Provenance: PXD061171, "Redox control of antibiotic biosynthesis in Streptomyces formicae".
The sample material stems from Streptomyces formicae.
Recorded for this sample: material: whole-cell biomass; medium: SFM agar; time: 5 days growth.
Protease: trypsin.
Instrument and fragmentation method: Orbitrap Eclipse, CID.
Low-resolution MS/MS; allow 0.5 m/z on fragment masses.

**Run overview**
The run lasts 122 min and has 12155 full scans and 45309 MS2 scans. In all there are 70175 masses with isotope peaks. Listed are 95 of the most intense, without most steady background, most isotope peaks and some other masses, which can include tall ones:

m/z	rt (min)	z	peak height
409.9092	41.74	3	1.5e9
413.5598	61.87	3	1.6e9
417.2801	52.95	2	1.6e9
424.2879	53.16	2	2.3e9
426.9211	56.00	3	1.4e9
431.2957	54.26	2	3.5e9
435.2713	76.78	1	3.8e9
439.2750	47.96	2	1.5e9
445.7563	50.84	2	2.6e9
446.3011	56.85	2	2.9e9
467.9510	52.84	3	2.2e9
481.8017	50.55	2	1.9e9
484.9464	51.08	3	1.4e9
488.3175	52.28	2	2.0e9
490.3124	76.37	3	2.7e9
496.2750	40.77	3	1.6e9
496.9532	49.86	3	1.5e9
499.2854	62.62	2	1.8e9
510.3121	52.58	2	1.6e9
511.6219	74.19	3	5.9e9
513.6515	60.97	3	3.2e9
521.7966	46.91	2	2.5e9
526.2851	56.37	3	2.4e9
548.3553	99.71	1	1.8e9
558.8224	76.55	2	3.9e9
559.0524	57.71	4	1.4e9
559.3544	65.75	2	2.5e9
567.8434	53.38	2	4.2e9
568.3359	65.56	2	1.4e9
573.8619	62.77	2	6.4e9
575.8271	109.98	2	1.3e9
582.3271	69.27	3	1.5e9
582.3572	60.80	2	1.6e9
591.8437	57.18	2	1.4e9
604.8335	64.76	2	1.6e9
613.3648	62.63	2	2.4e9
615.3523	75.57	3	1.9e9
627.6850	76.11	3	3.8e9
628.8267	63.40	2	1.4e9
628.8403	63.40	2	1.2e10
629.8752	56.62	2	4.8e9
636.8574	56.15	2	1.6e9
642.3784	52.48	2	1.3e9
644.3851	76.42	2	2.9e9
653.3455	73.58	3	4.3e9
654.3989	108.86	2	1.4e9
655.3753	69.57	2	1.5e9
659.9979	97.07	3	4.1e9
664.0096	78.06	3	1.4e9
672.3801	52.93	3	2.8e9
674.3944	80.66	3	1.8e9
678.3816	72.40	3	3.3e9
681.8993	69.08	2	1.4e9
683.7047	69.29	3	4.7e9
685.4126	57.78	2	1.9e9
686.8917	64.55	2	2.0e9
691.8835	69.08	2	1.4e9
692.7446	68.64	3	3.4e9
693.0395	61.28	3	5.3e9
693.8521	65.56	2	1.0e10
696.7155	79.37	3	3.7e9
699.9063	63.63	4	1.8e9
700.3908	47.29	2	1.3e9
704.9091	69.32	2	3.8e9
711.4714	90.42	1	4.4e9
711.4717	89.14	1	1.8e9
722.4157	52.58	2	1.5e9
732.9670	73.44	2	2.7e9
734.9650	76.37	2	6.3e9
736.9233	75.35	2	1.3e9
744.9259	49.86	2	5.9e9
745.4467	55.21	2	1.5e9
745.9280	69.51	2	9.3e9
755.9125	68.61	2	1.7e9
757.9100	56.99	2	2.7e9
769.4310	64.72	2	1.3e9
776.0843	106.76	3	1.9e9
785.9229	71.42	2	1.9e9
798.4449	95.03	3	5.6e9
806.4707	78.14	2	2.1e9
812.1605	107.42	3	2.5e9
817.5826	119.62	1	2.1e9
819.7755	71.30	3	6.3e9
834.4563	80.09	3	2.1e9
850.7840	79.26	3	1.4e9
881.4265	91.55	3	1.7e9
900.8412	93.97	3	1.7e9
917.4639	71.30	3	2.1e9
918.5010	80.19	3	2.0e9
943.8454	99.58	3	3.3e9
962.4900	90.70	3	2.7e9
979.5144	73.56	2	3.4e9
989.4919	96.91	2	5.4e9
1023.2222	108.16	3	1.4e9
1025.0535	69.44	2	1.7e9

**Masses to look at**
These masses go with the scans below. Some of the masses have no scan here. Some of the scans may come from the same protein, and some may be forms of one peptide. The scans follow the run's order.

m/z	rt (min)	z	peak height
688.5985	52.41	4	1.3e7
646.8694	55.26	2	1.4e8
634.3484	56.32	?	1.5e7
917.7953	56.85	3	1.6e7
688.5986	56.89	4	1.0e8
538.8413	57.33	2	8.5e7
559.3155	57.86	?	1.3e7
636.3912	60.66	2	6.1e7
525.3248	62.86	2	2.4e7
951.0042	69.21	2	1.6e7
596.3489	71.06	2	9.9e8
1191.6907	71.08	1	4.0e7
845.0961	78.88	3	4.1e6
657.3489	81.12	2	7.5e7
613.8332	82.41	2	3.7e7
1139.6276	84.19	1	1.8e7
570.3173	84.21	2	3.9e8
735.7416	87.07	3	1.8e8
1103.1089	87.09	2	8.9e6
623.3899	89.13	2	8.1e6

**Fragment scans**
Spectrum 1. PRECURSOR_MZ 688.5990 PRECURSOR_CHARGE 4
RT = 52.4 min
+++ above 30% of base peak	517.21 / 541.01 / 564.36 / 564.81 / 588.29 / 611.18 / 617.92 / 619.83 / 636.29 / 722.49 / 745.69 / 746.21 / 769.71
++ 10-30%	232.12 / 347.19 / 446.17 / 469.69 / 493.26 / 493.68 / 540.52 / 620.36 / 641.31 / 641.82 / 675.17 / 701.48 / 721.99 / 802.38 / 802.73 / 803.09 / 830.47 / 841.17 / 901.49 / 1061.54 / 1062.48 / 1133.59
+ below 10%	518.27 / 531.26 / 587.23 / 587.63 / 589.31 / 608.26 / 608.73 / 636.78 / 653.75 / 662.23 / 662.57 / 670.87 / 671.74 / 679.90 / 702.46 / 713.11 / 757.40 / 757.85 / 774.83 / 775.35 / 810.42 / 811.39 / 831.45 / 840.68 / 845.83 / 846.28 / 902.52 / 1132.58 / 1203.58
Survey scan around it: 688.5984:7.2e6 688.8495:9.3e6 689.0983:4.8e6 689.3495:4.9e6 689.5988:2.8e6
Peptide call: (+304.21)-C(+57.02)APRPAGSHPAAAAAC(+57.02)AELAAVDGR (99%)
From: Probable subtilase-type protease inhibitor (sti, A0A291Q0S2)
Fragment annotation: 232.12 = y_2 +GR, 347.19 = y_3 +D, 446.17 = y_4 +V, 517.21 = y_5 +A, 588.29 = y_6 +A, 701.48 = y_7 +L, 830.47 = y_8 +E, 901.49 = y_9 +A, 1061.54 = y_10 +C(+57.02), 531.26 = y_10^2, 1132.58 = y_11 +A, 1203.58 = y_12 +A, 757.85 = y_16^2, 619.83 = b_9^2, 493.26 = b_12^3 +PAA, 774.83 = b_13^2 +A, 810.42 = b_14^2 +A, 541.01 = b_14^3, 846.28 = b_15^2 +A, 564.36 = b_15^3, 617.92 = b_16^3 +C(+57.02), 641.31 = b_17^3 +A, 721.99 = b_19^3 +EL, 745.69 = b_20^3 +A, 769.71 = b_21^3 +A, 802.73 = b_22^3 +V, 589.31 = y_6 13C, 702.46 = y_7 13C, 831.45 = y_8 13C, 902.52 = y_9 13C, 1062.48 = y_10 13C

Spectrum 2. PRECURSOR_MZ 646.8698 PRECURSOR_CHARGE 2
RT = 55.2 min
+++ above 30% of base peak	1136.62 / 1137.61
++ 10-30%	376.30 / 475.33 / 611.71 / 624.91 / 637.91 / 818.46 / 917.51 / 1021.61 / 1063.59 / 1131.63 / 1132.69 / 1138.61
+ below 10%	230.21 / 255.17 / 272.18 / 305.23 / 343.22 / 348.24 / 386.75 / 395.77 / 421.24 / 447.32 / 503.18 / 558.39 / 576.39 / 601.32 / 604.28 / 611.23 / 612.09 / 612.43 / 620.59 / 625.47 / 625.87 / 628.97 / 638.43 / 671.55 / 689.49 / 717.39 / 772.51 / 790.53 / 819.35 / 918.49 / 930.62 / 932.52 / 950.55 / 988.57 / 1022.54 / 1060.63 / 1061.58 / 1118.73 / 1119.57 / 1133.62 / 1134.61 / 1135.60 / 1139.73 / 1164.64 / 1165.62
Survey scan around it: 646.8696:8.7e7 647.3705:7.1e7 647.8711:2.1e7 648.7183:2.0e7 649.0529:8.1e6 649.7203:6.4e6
Peptide call: (+304.21)-AVTLTC(+57.02)APR (99%)
From: Probable subtilase-type protease inhibitor (sti, A0A291Q0S2)
Fragment annotation: 272.18 = y_2 +PR, 343.22 = y_3 +A, 503.18 = y_4 +C(+57.02), 604.28 = y_5 +T, 717.39 = y_6 +L, 818.46 = y_7 +T, 917.51 = y_8 +V, 376.30 = b_1 +(+304.21)-A, 475.33 = b_2 +V, 576.39 = b_3 +T, 689.49 = b_4 +L, 790.53 = b_5 +T, 950.55 = b_6 +C(+57.02), 1021.61 = b_7 +A, 255.17 = y_2-NH3, 558.39 = b_3-H2O, 772.51 = b_5-H2O, 932.52 = b_6-H2O, 348.24 = a_1, 447.32 = a_2, 637.91 = parent-H2O^2, 819.35 = y_7 13C, 918.49 = y_8 13C, 1022.54 = b_7 13C

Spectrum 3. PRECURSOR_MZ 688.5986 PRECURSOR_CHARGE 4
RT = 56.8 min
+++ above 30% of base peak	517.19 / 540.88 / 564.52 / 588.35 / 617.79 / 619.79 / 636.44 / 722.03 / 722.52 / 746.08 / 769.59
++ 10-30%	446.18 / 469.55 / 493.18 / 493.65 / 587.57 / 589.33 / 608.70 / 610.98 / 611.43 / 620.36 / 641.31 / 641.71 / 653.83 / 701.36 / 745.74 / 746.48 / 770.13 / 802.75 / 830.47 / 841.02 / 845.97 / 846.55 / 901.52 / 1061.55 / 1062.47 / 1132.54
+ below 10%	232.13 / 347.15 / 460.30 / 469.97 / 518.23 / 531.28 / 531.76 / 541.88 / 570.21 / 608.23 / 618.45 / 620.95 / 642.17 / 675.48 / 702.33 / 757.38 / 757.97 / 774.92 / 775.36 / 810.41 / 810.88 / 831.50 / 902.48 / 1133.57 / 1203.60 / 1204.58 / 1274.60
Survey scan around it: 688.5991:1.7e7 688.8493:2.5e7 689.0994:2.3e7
The same precursor as scan 1, but 4 min later. Shared peaks include scan 1's y_7, y_8, y_9, y_10, y_10^2, y_11, y_12 and y_16^2.
Peptide call: (+304.21)-C(+57.02)APRPAGSHPAAAAAC(+57.02)AELAAVDGR (99%)
From: Probable subtilase-type protease inhibitor (sti, A0A291Q0S2)
Fragment annotation: 232.13 = y_2 +GR, 347.15 = y_3 +D, 446.18 = y_4 +V, 588.35 = y_6 +AA, 701.36 = y_7 +L, 830.47 = y_8 +E, 901.52 = y_9 +A, 1061.55 = y_10 +C(+57.02), 531.28 = y_10^2, 1132.54 = y_11 +A, 1203.60 = y_12 +A, 1274.60 = y_13 +A, 757.38 = y_16^2 +PAA, 619.79 = b_9^2, 493.65 = b_12^3 +PAA, 774.92 = b_13^2 +A, 810.41 = b_14^2 +A, 540.88 = b_14^3, 845.97 = b_15^2 +A, 564.52 = b_15^3, 617.79 = b_16^3 +C(+57.02), 641.71 = b_17^3 +A, 722.03 = b_19^3 +EL, 746.08 = b_20^3 +A, 769.59 = b_21^3 +A, 802.75 = b_22^3 +V, 841.02 = b_23^3 +D, 517.19 = y_5 or b_13^3, 589.33 = y_6 13C, 702.33 = y_7 13C, 831.50 = y_8 13C, 902.48 = y_9 13C, 1062.47 = y_10 13C, 1133.57 = y_11 13C, 1204.58 = y_12 13C

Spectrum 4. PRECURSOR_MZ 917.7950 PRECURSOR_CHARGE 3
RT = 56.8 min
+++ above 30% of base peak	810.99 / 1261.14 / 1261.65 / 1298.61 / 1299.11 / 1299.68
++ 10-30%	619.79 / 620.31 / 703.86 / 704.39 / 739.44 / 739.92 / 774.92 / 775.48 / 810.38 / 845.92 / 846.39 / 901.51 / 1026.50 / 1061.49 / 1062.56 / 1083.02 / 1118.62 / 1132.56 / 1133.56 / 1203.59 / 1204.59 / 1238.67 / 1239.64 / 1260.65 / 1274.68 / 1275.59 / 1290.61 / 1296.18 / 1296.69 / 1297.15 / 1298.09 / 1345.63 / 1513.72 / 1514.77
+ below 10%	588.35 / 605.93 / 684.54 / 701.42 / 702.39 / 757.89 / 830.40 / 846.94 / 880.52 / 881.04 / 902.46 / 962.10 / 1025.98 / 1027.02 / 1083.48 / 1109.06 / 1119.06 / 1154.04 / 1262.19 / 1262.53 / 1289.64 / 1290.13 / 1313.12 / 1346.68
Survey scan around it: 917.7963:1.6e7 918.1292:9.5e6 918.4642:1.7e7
Same neutral mass as scan 3, in a different charge state and at about the same time. The peaks in common include scan 3's y_6, y_7, y_8, y_9, y_10, y_11, y_12 and y_13.
Peptide call: (+304.21)-C(+57.02)APRPAGSHPAAAAAC(+57.02)AELAAVDGR (99%)
From: Probable subtilase-type protease inhibitor (sti, A0A291Q0S2)
Fragment annotation: 588.35 = y_6, 701.42 = y_7 +L, 830.40 = y_8 +E, 901.51 = y_9 +A, 1061.49 = y_10 +C(+57.02), 1132.56 = y_11 +A, 1203.59 = y_12 +A, 1274.68 = y_13 +A, 1345.63 = y_14 +A, 1513.72 = y_16 +PA, 1238.67 = b_9, 619.79 = b_9^2, 703.86 = b_11^2 +PA, 774.92 = b_13^2 +AA, 810.38 = b_14^2 +A, 845.92 = b_15^2 +A, 1025.98 = b_18^2 +C(+57.02)AE, 1083.02 = b_19^2 +L, 1154.04 = b_21^2 +AA, 1260.65 = b_23^2 +VD, 739.44 = b_12^2 or y_23^3, 702.39 = y_7 13C, 1062.56 = y_10 13C, 1133.56 = y_11 13C, 1204.59 = y_12 13C, 1239.64 = b_9 13C, 1275.59 = y_13 13C, 1346.68 = y_14 13C

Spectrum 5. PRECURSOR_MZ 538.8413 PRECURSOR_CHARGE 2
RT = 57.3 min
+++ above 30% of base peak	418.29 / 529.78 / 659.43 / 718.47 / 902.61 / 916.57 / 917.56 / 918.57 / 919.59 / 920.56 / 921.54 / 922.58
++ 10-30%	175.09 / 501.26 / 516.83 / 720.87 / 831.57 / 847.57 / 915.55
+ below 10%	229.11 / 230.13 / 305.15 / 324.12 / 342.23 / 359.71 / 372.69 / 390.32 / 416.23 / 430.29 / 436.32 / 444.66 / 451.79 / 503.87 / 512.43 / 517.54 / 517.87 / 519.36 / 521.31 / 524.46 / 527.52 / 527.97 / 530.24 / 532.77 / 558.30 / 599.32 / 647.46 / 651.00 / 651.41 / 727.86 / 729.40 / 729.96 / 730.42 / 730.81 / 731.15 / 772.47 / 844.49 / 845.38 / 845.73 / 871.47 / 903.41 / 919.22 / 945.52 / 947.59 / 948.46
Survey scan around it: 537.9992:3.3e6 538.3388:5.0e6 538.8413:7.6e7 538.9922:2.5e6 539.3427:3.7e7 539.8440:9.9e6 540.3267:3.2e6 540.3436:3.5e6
Peptide call: (+304.21)-LTGAALAR (95%)
From: Uncharacterized protein (KY5_5077, A0A291QF83)
Fragment annotation: 175.09 = y_1 +R, 430.29 = y_4 +ALA, 659.43 = y_7 +TGA, 418.29 = b_1 +(+304.21)-L, 519.36 = b_2 +T, 647.46 = b_4 +GA, 718.47 = b_5 +A, 831.57 = b_6 +L, 902.61 = b_7 +A, 229.11 = y_2-NH3, 342.23 = y_3-NH3, 390.32 = a_1, 501.26 = y_5 or b_2-H2O, 558.30 = y_6 or b_3-H2O, 529.78 = parent-H2O^2

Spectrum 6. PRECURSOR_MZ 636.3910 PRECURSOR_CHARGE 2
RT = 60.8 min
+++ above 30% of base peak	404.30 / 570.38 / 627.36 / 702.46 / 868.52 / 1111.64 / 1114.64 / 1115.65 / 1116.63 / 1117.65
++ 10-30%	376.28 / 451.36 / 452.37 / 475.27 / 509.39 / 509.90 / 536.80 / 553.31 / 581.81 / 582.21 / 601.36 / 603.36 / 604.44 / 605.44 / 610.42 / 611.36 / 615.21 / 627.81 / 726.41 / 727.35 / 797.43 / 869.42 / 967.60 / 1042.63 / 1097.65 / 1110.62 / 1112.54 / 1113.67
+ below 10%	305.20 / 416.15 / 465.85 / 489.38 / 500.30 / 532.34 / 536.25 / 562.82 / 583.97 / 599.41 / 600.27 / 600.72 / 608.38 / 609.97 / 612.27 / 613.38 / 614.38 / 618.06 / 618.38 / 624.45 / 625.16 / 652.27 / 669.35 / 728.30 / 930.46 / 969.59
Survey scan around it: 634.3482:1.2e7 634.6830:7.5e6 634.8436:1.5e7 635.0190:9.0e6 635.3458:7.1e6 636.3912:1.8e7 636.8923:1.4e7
Peptide call: (+304.21)-VAGAVPGLQR (99%)
From: Carbon monoxide oxidation accessory protein CoxG (KY5_4251, A0A291QC30)
Fragment annotation: 416.15 = y_3 +LQR, 570.38 = y_5 +PG, 669.35 = y_6 +V, 797.43 = y_8 +GA, 868.52 = y_9 +A, 404.30 = b_1 +(+304.21)-V, 475.27 = b_2 +A, 532.34 = b_3 +G, 603.36 = b_4 +A, 702.46 = b_5 +V, 969.59 = b_8 +PGL, 1097.65 = b_9 +Q, 553.31 = y_5-NH3, 376.28 = a_1, 627.36 = parent-H2O^2, 869.42 = y_9 13C

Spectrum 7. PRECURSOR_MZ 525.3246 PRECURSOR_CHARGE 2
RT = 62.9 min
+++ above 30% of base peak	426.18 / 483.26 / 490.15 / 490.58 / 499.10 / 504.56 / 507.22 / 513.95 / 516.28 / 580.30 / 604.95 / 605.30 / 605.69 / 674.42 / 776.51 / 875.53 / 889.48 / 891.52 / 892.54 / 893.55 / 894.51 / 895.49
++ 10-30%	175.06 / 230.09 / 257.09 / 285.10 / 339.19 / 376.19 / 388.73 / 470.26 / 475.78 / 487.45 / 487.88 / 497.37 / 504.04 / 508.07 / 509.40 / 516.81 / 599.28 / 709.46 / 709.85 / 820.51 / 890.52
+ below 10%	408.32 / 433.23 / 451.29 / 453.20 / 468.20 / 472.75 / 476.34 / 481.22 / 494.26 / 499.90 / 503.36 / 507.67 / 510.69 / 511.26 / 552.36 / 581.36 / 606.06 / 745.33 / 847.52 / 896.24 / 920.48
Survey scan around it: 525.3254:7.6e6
Peptide call: (+304.21)-AGFPVVR (90%)
From: N-acetyltransferase domain-containing protein (KY5_8120c, A0A291QNG0)
Fragment annotation: 175.06 = y_1 +R, 470.26 = y_4 +PVV, 674.42 = y_6 +GF, 376.19 = b_1 +(+304.21)-A, 433.23 = b_2 +G, 580.30 = b_3 +F, 776.51 = b_5 +PV, 875.53 = b_6 +V, 257.09 = y_2-NH3, 453.20 = y_4-NH3, 552.36 = a_3, 847.52 = a_6, 516.28 = parent-H2O^2, 581.36 = b_3 13C

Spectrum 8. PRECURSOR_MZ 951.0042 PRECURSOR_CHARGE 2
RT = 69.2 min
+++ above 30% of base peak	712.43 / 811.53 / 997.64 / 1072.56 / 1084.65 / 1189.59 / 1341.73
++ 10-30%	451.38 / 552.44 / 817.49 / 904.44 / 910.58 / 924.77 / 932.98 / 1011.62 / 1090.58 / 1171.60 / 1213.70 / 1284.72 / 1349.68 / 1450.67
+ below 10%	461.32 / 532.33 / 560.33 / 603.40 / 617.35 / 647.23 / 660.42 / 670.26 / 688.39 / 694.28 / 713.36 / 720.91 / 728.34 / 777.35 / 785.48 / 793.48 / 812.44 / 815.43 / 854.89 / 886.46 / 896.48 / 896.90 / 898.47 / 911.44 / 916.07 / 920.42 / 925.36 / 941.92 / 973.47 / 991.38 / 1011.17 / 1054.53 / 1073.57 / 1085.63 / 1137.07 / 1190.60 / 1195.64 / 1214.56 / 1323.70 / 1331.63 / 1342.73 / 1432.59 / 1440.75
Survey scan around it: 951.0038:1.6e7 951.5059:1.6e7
Peptide call: FAELVGAESSVVC(+57.02)TK(+304.21) (99%)
From: Probable subtilase-type protease inhibitor (sti, A0A291Q0S2)
Fragment annotation: 451.38 = y_1 +K(+304.21), 552.44 = y_2 +T, 712.43 = y_3 +C(+57.02), 811.53 = y_4 +V, 910.58 = y_5 +V, 997.64 = y_6 +S, 1084.65 = y_7 +S, 1213.70 = y_8 +E, 1284.72 = y_9 +A, 1341.73 = y_10 +G, 1440.75 = y_11 +V, 720.91 = y_11^2, 461.32 = b_4, 560.33 = b_5 +V, 617.35 = b_6 +G, 688.39 = b_7 +A, 817.49 = b_8 +E, 904.44 = b_9 +S, 991.38 = b_10 +S, 1090.58 = b_11 +V, 1189.59 = b_12 +V, 1349.68 = b_13 +C(+57.02), 1450.67 = b_14 +T, 793.48 = y_4-H2O, 1195.64 = y_8-H2O, 1323.70 = y_10-H2O, 886.46 = b_9-H2O, 973.47 = b_10-H2O, 1072.56 = b_11-H2O, 1171.60 = b_12-H2O, 1331.63 = b_13-H2O, 532.33 = a_5, 660.42 = a_7, 713.36 = y_3 13C, 812.44 = y_4 13C, 911.44 = y_5 13C, 1073.57 = b_11-H2O 13C, 1085.63 = y_7 13C, 1190.60 = b_12 13C, 1214.56 = y_8 13C, 1342.73 = y_10 13C

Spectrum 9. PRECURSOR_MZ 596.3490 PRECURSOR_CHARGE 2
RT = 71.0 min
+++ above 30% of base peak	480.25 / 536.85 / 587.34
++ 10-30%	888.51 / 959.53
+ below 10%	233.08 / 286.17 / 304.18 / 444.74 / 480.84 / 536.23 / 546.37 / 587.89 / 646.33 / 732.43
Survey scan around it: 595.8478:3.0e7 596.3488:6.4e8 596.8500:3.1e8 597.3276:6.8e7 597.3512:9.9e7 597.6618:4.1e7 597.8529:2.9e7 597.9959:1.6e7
Peptide call: (+304.21)-AGLGEGVALT (90%)
From: Probable subtilase-type protease inhibitor (sti, A0A291Q0S2)
Fragment annotation: 233.08 = y_2 +LT, 304.18 = y_3 +A, 646.33 = y_7, 546.37 = b_3 +(+304.21)-AGL, 732.43 = b_5 +GE, 888.51 = b_7 +GV, 959.53 = b_8 +A, 286.17 = y_3-H2O, 587.34 = parent-H2O^2

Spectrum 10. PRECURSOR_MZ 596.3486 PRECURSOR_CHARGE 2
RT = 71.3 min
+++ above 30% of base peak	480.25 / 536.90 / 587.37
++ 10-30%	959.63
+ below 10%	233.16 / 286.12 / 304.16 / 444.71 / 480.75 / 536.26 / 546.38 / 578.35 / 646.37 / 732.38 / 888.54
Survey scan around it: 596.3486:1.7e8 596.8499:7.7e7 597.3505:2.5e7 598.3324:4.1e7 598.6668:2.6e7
Same precursor as scan 9 and at about the same time. Recurring here: scan 9's b_3, b_5, b_7, b_8, y_2 and y_3.
Peptide call: (+304.21)-AGLGEGVALT (90%)
From: Probable subtilase-type protease inhibitor (sti, A0A291Q0S2)
Fragment annotation: 233.16 = y_2 +LT, 304.16 = y_3 +A, 546.38 = b_3 +(+304.21)-AGL, 732.38 = b_5 +GE, 888.54 = b_7 +GV, 444.71 = b_7^2, 959.63 = b_8 +A, 587.37 = parent-H2O^2

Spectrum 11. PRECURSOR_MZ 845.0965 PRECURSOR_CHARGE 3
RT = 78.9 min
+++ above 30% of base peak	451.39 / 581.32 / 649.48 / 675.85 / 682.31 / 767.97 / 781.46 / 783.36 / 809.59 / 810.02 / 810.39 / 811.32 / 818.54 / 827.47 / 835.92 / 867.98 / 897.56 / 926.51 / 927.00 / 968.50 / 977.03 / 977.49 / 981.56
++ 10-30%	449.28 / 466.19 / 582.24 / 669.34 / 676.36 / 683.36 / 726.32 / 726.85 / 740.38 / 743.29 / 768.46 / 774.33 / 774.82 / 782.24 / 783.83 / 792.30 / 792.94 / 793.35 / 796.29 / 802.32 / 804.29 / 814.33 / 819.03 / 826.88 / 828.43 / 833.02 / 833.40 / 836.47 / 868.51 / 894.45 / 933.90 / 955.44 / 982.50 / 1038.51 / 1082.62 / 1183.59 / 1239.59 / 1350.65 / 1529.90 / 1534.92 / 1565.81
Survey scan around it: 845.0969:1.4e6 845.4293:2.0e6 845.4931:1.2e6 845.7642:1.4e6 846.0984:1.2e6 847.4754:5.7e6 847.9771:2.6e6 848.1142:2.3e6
Peptide call: (+304.21)-GSYGVEAPDGLTTSLVTDYQR (99%)
From: VTC domain-containing protein (KY5_4274, A0A291QCE4)
Fragment annotation: 466.19 = y_3 +YQR, 581.32 = y_4 +D, 682.31 = y_5 +T, 781.46 = y_6 +V, 894.45 = y_7 +L, 981.56 = y_8 +S, 1082.62 = y_9 +T, 1183.59 = y_10 +T, 1565.81 = y_14, 783.36 = y_14^2, 819.03 = y_15^2 +A, 669.34 = b_4, 768.46 = b_5 +V, 897.56 = b_6 +E, 968.50 = b_7 +A, 1350.65 = b_11, 675.85 = b_11^2, 926.51 = b_16^2, 977.03 = b_17^2 +T, 767.97 = b_13-H2O^2, 867.98 = b_15-H2O^2, 449.28 = b_2 or y_3-NH3, 582.24 = y_4 13C, 683.36 = y_5 13C, 982.50 = y_8 13C

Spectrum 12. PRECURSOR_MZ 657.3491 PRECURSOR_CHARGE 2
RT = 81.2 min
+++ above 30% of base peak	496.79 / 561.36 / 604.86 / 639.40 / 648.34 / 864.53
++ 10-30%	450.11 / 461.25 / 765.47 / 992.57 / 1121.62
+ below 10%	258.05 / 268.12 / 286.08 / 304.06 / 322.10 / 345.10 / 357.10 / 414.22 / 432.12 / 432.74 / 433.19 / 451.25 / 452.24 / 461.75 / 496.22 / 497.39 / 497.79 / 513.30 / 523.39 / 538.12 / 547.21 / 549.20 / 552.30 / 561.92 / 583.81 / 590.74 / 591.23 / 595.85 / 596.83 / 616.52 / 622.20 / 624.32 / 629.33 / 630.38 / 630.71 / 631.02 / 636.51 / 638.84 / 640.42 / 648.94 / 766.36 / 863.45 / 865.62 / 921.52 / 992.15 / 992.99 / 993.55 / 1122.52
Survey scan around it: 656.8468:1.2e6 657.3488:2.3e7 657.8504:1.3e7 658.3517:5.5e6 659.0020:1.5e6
Peptide call: (+304.21)-FAELVGAESS (99%)
From: Probable subtilase-type protease inhibitor (sti, A0A291Q0S2)
Fragment annotation: 322.10 = y_3 +ESS, 450.11 = y_5 +GA, 549.20 = y_6 +V, 765.47 = b_4, 864.53 = b_5 +V, 921.52 = b_6 +G, 992.57 = b_7 +A, 1121.62 = b_8 +E, 432.12 = y_5-H2O, 648.34 = parent-H2O^2, 451.25 = y_5 13C, 766.36 = b_4 13C, 865.62 = b_5 13C, 1122.52 = b_8 13C

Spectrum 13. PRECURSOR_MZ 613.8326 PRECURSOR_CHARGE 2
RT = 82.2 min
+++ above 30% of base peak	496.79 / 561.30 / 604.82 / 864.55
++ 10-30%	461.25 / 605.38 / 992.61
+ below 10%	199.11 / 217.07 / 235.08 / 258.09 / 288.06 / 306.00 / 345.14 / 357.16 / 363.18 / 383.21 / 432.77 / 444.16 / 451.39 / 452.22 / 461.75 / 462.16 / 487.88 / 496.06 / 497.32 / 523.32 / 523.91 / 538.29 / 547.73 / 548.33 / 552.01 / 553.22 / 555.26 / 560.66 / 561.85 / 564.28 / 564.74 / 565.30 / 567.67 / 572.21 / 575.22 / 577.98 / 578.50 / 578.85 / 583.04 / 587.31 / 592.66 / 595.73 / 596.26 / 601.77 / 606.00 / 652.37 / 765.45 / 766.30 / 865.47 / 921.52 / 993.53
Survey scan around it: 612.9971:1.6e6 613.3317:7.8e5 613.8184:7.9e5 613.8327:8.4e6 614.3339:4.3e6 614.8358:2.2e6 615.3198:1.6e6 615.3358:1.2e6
Relative to scan 12, this peptide measures about 87.03 Da lighter. Shared peaks include scan 12's b_4, b_5, b_6 and b_7. Shifted by that mass: scan 12's y_3 to 235.08 (y_2 here), y_5 to 363.18 (y_4 here).
Peptide call: (+304.21)-FAELVGAES (99%)
From: Probable subtilase-type protease inhibitor (sti, A0A291Q0S2)
Fragment annotation: 235.08 = y_2 +ES, 363.18 = y_4 +GA, 575.22 = y_6 +LV, 652.37 = b_3 +(+304.21)-FAE, 765.45 = b_4 +L, 864.55 = b_5 +V, 921.52 = b_6 +G, 992.61 = b_7 +A, 217.07 = y_2-H2O, 345.14 = y_4-H2O, 604.82 = parent-H2O^2, 766.30 = b_4 13C, 865.47 = b_5 13C, 993.53 = b_7 13C

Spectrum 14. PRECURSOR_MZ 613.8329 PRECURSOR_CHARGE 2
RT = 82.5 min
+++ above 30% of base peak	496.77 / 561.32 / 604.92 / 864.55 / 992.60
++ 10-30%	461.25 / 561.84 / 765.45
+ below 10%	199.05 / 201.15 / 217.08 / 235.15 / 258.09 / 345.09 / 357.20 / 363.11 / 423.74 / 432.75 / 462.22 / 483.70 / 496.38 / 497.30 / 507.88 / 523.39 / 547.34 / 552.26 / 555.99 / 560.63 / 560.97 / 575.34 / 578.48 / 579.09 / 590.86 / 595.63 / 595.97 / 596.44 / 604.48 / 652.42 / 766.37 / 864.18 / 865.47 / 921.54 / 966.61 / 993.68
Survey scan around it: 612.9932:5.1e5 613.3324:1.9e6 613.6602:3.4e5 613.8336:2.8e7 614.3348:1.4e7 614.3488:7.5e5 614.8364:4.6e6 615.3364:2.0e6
Same precursor as scan 13 and at about the same time. Shared peaks include that scan's b_3, b_4, b_5, b_6, b_7, y_2 and y_4.
Peptide call: (+304.21)-FAELVGAES (99%)
From: Probable subtilase-type protease inhibitor (sti, A0A291Q0S2)
Fragment annotation: 235.15 = y_2 +ES, 363.11 = y_4 +GA, 652.42 = b_3 +(+304.21)-FAE, 765.45 = b_4 +L, 864.55 = b_5 +V, 921.54 = b_6 +G, 992.60 = b_7 +A, 217.08 = y_2-H2O, 345.09 = y_4-H2O, 604.92 = parent-H2O^2, 766.37 = b_4 13C, 865.47 = b_5 13C, 993.68 = b_7 13C

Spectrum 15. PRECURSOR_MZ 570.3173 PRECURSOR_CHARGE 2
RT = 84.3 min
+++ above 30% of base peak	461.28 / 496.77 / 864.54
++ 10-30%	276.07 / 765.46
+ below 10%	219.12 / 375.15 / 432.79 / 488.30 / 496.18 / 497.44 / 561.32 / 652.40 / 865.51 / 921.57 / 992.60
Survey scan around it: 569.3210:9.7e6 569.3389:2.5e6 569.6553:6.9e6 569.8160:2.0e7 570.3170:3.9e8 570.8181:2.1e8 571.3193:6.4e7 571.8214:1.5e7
Compared with scan 13, the neutral mass is about 87.03 Da lighter. Recurring here: scan 13's b_3, b_4, b_5, b_6 and b_7. Shifted by that mass: that scan's y_4 to 276.07 (y_3 here), y_6 to 488.30 (y_5 here).
Peptide call: (+304.21)-FAELVGAE (99%)
From: Probable subtilase-type protease inhibitor (sti, A0A291Q0S2)
Fragment annotation: 219.12 = y_2 +AE, 276.07 = y_3 +G, 375.15 = y_4 +V, 488.30 = y_5 +L, 652.40 = b_3 +(+304.21)-FAE, 765.46 = b_4 +L, 864.54 = b_5 +V, 921.57 = b_6 +G, 992.60 = b_7 +A, 561.32 = parent-H2O^2, 865.51 = b_5 13C

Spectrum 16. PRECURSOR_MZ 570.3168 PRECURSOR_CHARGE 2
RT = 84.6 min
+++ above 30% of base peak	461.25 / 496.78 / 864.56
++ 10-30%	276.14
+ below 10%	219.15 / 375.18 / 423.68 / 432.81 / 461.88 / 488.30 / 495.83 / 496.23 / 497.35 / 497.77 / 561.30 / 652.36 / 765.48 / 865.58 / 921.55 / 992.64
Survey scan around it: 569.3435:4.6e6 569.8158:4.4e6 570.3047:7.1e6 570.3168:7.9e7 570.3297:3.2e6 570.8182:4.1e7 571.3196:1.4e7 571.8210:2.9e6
The same precursor as scan 15 and at about the same time. Recurring here: that scan's b_4, b_5, b_6, b_7, y_2, y_3, y_4 and y_5.
Peptide call: (+304.21)-FAELVGAE (99%)
From: Probable subtilase-type protease inhibitor (sti, A0A291Q0S2)
Fragment annotation: 219.15 = y_2 +AE, 276.14 = y_3 +G, 375.18 = y_4 +V, 488.30 = y_5 +L, 652.36 = b_3 +(+304.21)-FAE, 765.48 = b_4 +L, 864.56 = b_5 +V, 921.55 = b_6 +G, 992.64 = b_7 +A, 561.30 = parent-H2O^2, 865.58 = b_5 13C

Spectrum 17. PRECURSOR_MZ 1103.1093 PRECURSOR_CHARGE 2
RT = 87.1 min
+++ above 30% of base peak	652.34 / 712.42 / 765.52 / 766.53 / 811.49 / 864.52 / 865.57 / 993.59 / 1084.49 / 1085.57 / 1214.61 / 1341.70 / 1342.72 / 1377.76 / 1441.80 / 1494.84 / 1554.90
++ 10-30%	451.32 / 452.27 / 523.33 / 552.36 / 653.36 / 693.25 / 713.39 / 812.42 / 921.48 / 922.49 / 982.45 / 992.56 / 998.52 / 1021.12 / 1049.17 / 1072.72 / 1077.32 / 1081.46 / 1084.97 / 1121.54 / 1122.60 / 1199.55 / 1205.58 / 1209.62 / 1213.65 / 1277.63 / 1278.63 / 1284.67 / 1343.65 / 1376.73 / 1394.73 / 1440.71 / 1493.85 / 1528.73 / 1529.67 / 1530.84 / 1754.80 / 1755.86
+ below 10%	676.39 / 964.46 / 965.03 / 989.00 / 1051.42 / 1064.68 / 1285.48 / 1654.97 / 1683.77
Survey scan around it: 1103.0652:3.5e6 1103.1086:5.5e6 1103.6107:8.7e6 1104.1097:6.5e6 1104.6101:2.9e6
Compared with scan 8, this peptide measures about 304.21 Da heavier. Recurring here: scan 8's y_2, y_3, y_4, y_7, y_8, y_9, y_10 and y_11. Shifted by that mass: scan 8's b_4 to 765.52, b_5 to 864.52, b_6 to 921.48, b_7 to 992.56, b_8 to 1121.54.
Peptide call: (+304.21)-FAELVGAESSVVC(+57.02)TK(+304.21) (99%)
From: Probable subtilase-type protease inhibitor (sti, A0A291Q0S2)
Fragment annotation: 451.32 = y_1 +K(+304.21), 552.36 = y_2 +T, 712.42 = y_3 +C(+57.02), 811.49 = y_4 +V, 1084.49 = y_7 +SSV, 1213.65 = y_8 +E, 1284.67 = y_9 +A, 1341.70 = y_10 +G, 1440.71 = y_11 +V, 452.27 = b_1 +(+304.21)-F, 523.33 = b_2 +A, 652.34 = b_3 +E, 765.52 = b_4 +L, 864.52 = b_5 +V, 921.48 = b_6 +G, 992.56 = b_7 +A, 1121.54 = b_8 +E, 1394.73 = b_11 +SSV, 1493.85 = b_12 +V, 1754.80 = b_14 +C(+57.02)T, 1277.63 = b_10-H2O, 1376.73 = b_11-H2O, 653.36 = b_3 13C, 713.39 = y_3 13C, 766.53 = b_4 13C, 865.57 = b_5 13C, 1278.63 = b_10-H2O 13C, 1285.48 = y_9 13C, 1755.86 = b_14 13C

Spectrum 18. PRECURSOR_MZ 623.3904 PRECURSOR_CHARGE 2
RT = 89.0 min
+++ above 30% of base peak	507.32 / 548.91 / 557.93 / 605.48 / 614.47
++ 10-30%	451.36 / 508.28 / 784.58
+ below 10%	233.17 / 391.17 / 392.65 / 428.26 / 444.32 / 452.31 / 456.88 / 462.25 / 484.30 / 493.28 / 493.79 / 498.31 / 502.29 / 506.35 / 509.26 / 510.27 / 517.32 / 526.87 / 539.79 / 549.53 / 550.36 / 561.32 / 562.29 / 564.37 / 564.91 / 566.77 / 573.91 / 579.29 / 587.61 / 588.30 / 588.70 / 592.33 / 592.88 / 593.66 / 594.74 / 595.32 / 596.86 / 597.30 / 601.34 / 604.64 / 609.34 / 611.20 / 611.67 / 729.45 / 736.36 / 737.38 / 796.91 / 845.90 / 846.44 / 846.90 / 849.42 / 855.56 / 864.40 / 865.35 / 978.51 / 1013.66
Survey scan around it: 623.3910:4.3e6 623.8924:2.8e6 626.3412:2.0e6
Peptide call: (+304.21)-LVPAVAGTTL (99%)
From: Carbon monoxide oxidation accessory protein CoxG (KY5_4251, A0A291QC30)
Fragment annotation: 233.17 = y_2 +TL, 391.17 = y_4 +GT, 462.25 = y_5 +A, 561.32 = y_6 +V, 729.45 = y_8 +PA, 517.32 = b_2 +(+304.21)-LV, 784.58 = b_5 +PAV, 855.56 = b_6 +A, 1013.66 = b_8 +GT, 444.32 = y_5-H2O

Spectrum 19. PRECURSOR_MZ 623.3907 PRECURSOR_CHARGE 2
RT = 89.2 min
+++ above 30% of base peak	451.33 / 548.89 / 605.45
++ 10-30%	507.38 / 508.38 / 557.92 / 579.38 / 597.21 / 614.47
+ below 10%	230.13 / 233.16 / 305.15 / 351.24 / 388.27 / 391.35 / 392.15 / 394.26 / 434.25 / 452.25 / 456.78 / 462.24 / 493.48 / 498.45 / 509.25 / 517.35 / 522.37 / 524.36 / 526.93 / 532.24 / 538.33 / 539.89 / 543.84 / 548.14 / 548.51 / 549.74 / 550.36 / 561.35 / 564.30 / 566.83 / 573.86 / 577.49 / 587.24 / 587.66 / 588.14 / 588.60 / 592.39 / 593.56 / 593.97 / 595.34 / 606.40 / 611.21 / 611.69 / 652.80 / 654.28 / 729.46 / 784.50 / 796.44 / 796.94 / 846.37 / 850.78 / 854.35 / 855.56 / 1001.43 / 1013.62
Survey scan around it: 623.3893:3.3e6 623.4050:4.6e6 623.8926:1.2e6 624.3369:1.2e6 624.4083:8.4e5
The same precursor as scan 18 and at about the same time. The peaks in common include scan 18's b_2, b_5, b_6, b_8, y_5 and y_6.
Peptide call: (+304.21)-LVPAVAGTTL (80%)
From: Carbon monoxide oxidation accessory protein CoxG (KY5_4251, A0A291QC30), if the peptide is right
Fragment annotation: 462.24 = y_5, 561.35 = y_6 +V, 517.35 = b_2 +(+304.21)-LV, 784.50 = b_5 +PAV, 855.56 = b_6 +A, 1013.62 = b_8 +GT

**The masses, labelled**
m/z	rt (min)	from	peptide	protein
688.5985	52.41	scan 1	(+304.21)-C(+57.02)APRPAGSHPAAAAAC(+57.02)AELAAVDGR	sti
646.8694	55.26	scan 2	(+304.21)-AVTLTC(+57.02)APR	sti
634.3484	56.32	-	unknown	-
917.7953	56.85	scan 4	(+304.21)-C(+57.02)APRPAGSHPAAAAAC(+57.02)AELAAVDGR	sti
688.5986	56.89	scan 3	(+304.21)-C(+57.02)APRPAGSHPAAAAAC(+57.02)AELAAVDGR	sti
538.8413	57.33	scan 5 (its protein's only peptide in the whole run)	(+304.21)-LTGAALAR	Uncharacterized protein (A0A291QF83) (rests on one peptide)
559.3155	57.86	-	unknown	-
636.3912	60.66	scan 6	(+304.21)-VAGAVPGLQR	Carbon monoxide oxidation accessory protein CoxG (A0A291QC30)
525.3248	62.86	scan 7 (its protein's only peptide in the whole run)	(+304.21)-AGFPVVR	N-acetyltransferase domain-containing protein (A0A291QNG0) (rests on one peptide)
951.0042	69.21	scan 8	FAELVGAESSVVC(+57.02)TK(+304.21)	sti
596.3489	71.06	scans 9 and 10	(+304.21)-AGLGEGVALT	sti
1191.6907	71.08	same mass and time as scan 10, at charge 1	(+304.21)-AGLGEGVALT	sti
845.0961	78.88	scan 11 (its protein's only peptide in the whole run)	(+304.21)-GSYGVEAPDGLTTSLVTDYQR	VTC domain-containing protein (A0A291QCE4) (rests on one peptide)
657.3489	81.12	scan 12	(+304.21)-FAELVGAESS	sti
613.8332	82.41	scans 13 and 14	(+304.21)-FAELVGAES	sti
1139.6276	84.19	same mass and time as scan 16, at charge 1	(+304.21)-FAELVGAE	sti
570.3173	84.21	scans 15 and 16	(+304.21)-FAELVGAE	sti
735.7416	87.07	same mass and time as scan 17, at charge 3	(+304.21)-FAELVGAESSVVC(+57.02)TK(+304.21)	sti
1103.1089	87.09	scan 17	(+304.21)-FAELVGAESSVVC(+57.02)TK(+304.21)	sti
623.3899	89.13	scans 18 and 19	(+304.21)-LVPAVAGTTL	Carbon monoxide oxidation accessory protein CoxG (A0A291QC30)

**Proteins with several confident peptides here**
- Scans 1, 2, 3, 4, 8, 9, 10, 12, 13, 14, 15, 16 and 17: 7 peptides of Probable subtilase-type protease inhibitor (sti, A0A291Q0S2). These scans cover residues 60-104 and 136-145 of its 146 residues.
- Scans 6 and 18: 2 peptides of Carbon monoxide oxidation accessory protein CoxG (KY5_4251, A0A291QC30). These scans cover residues 24-33 and 94-103 of its 295 residues. Scan 19 may belong here too.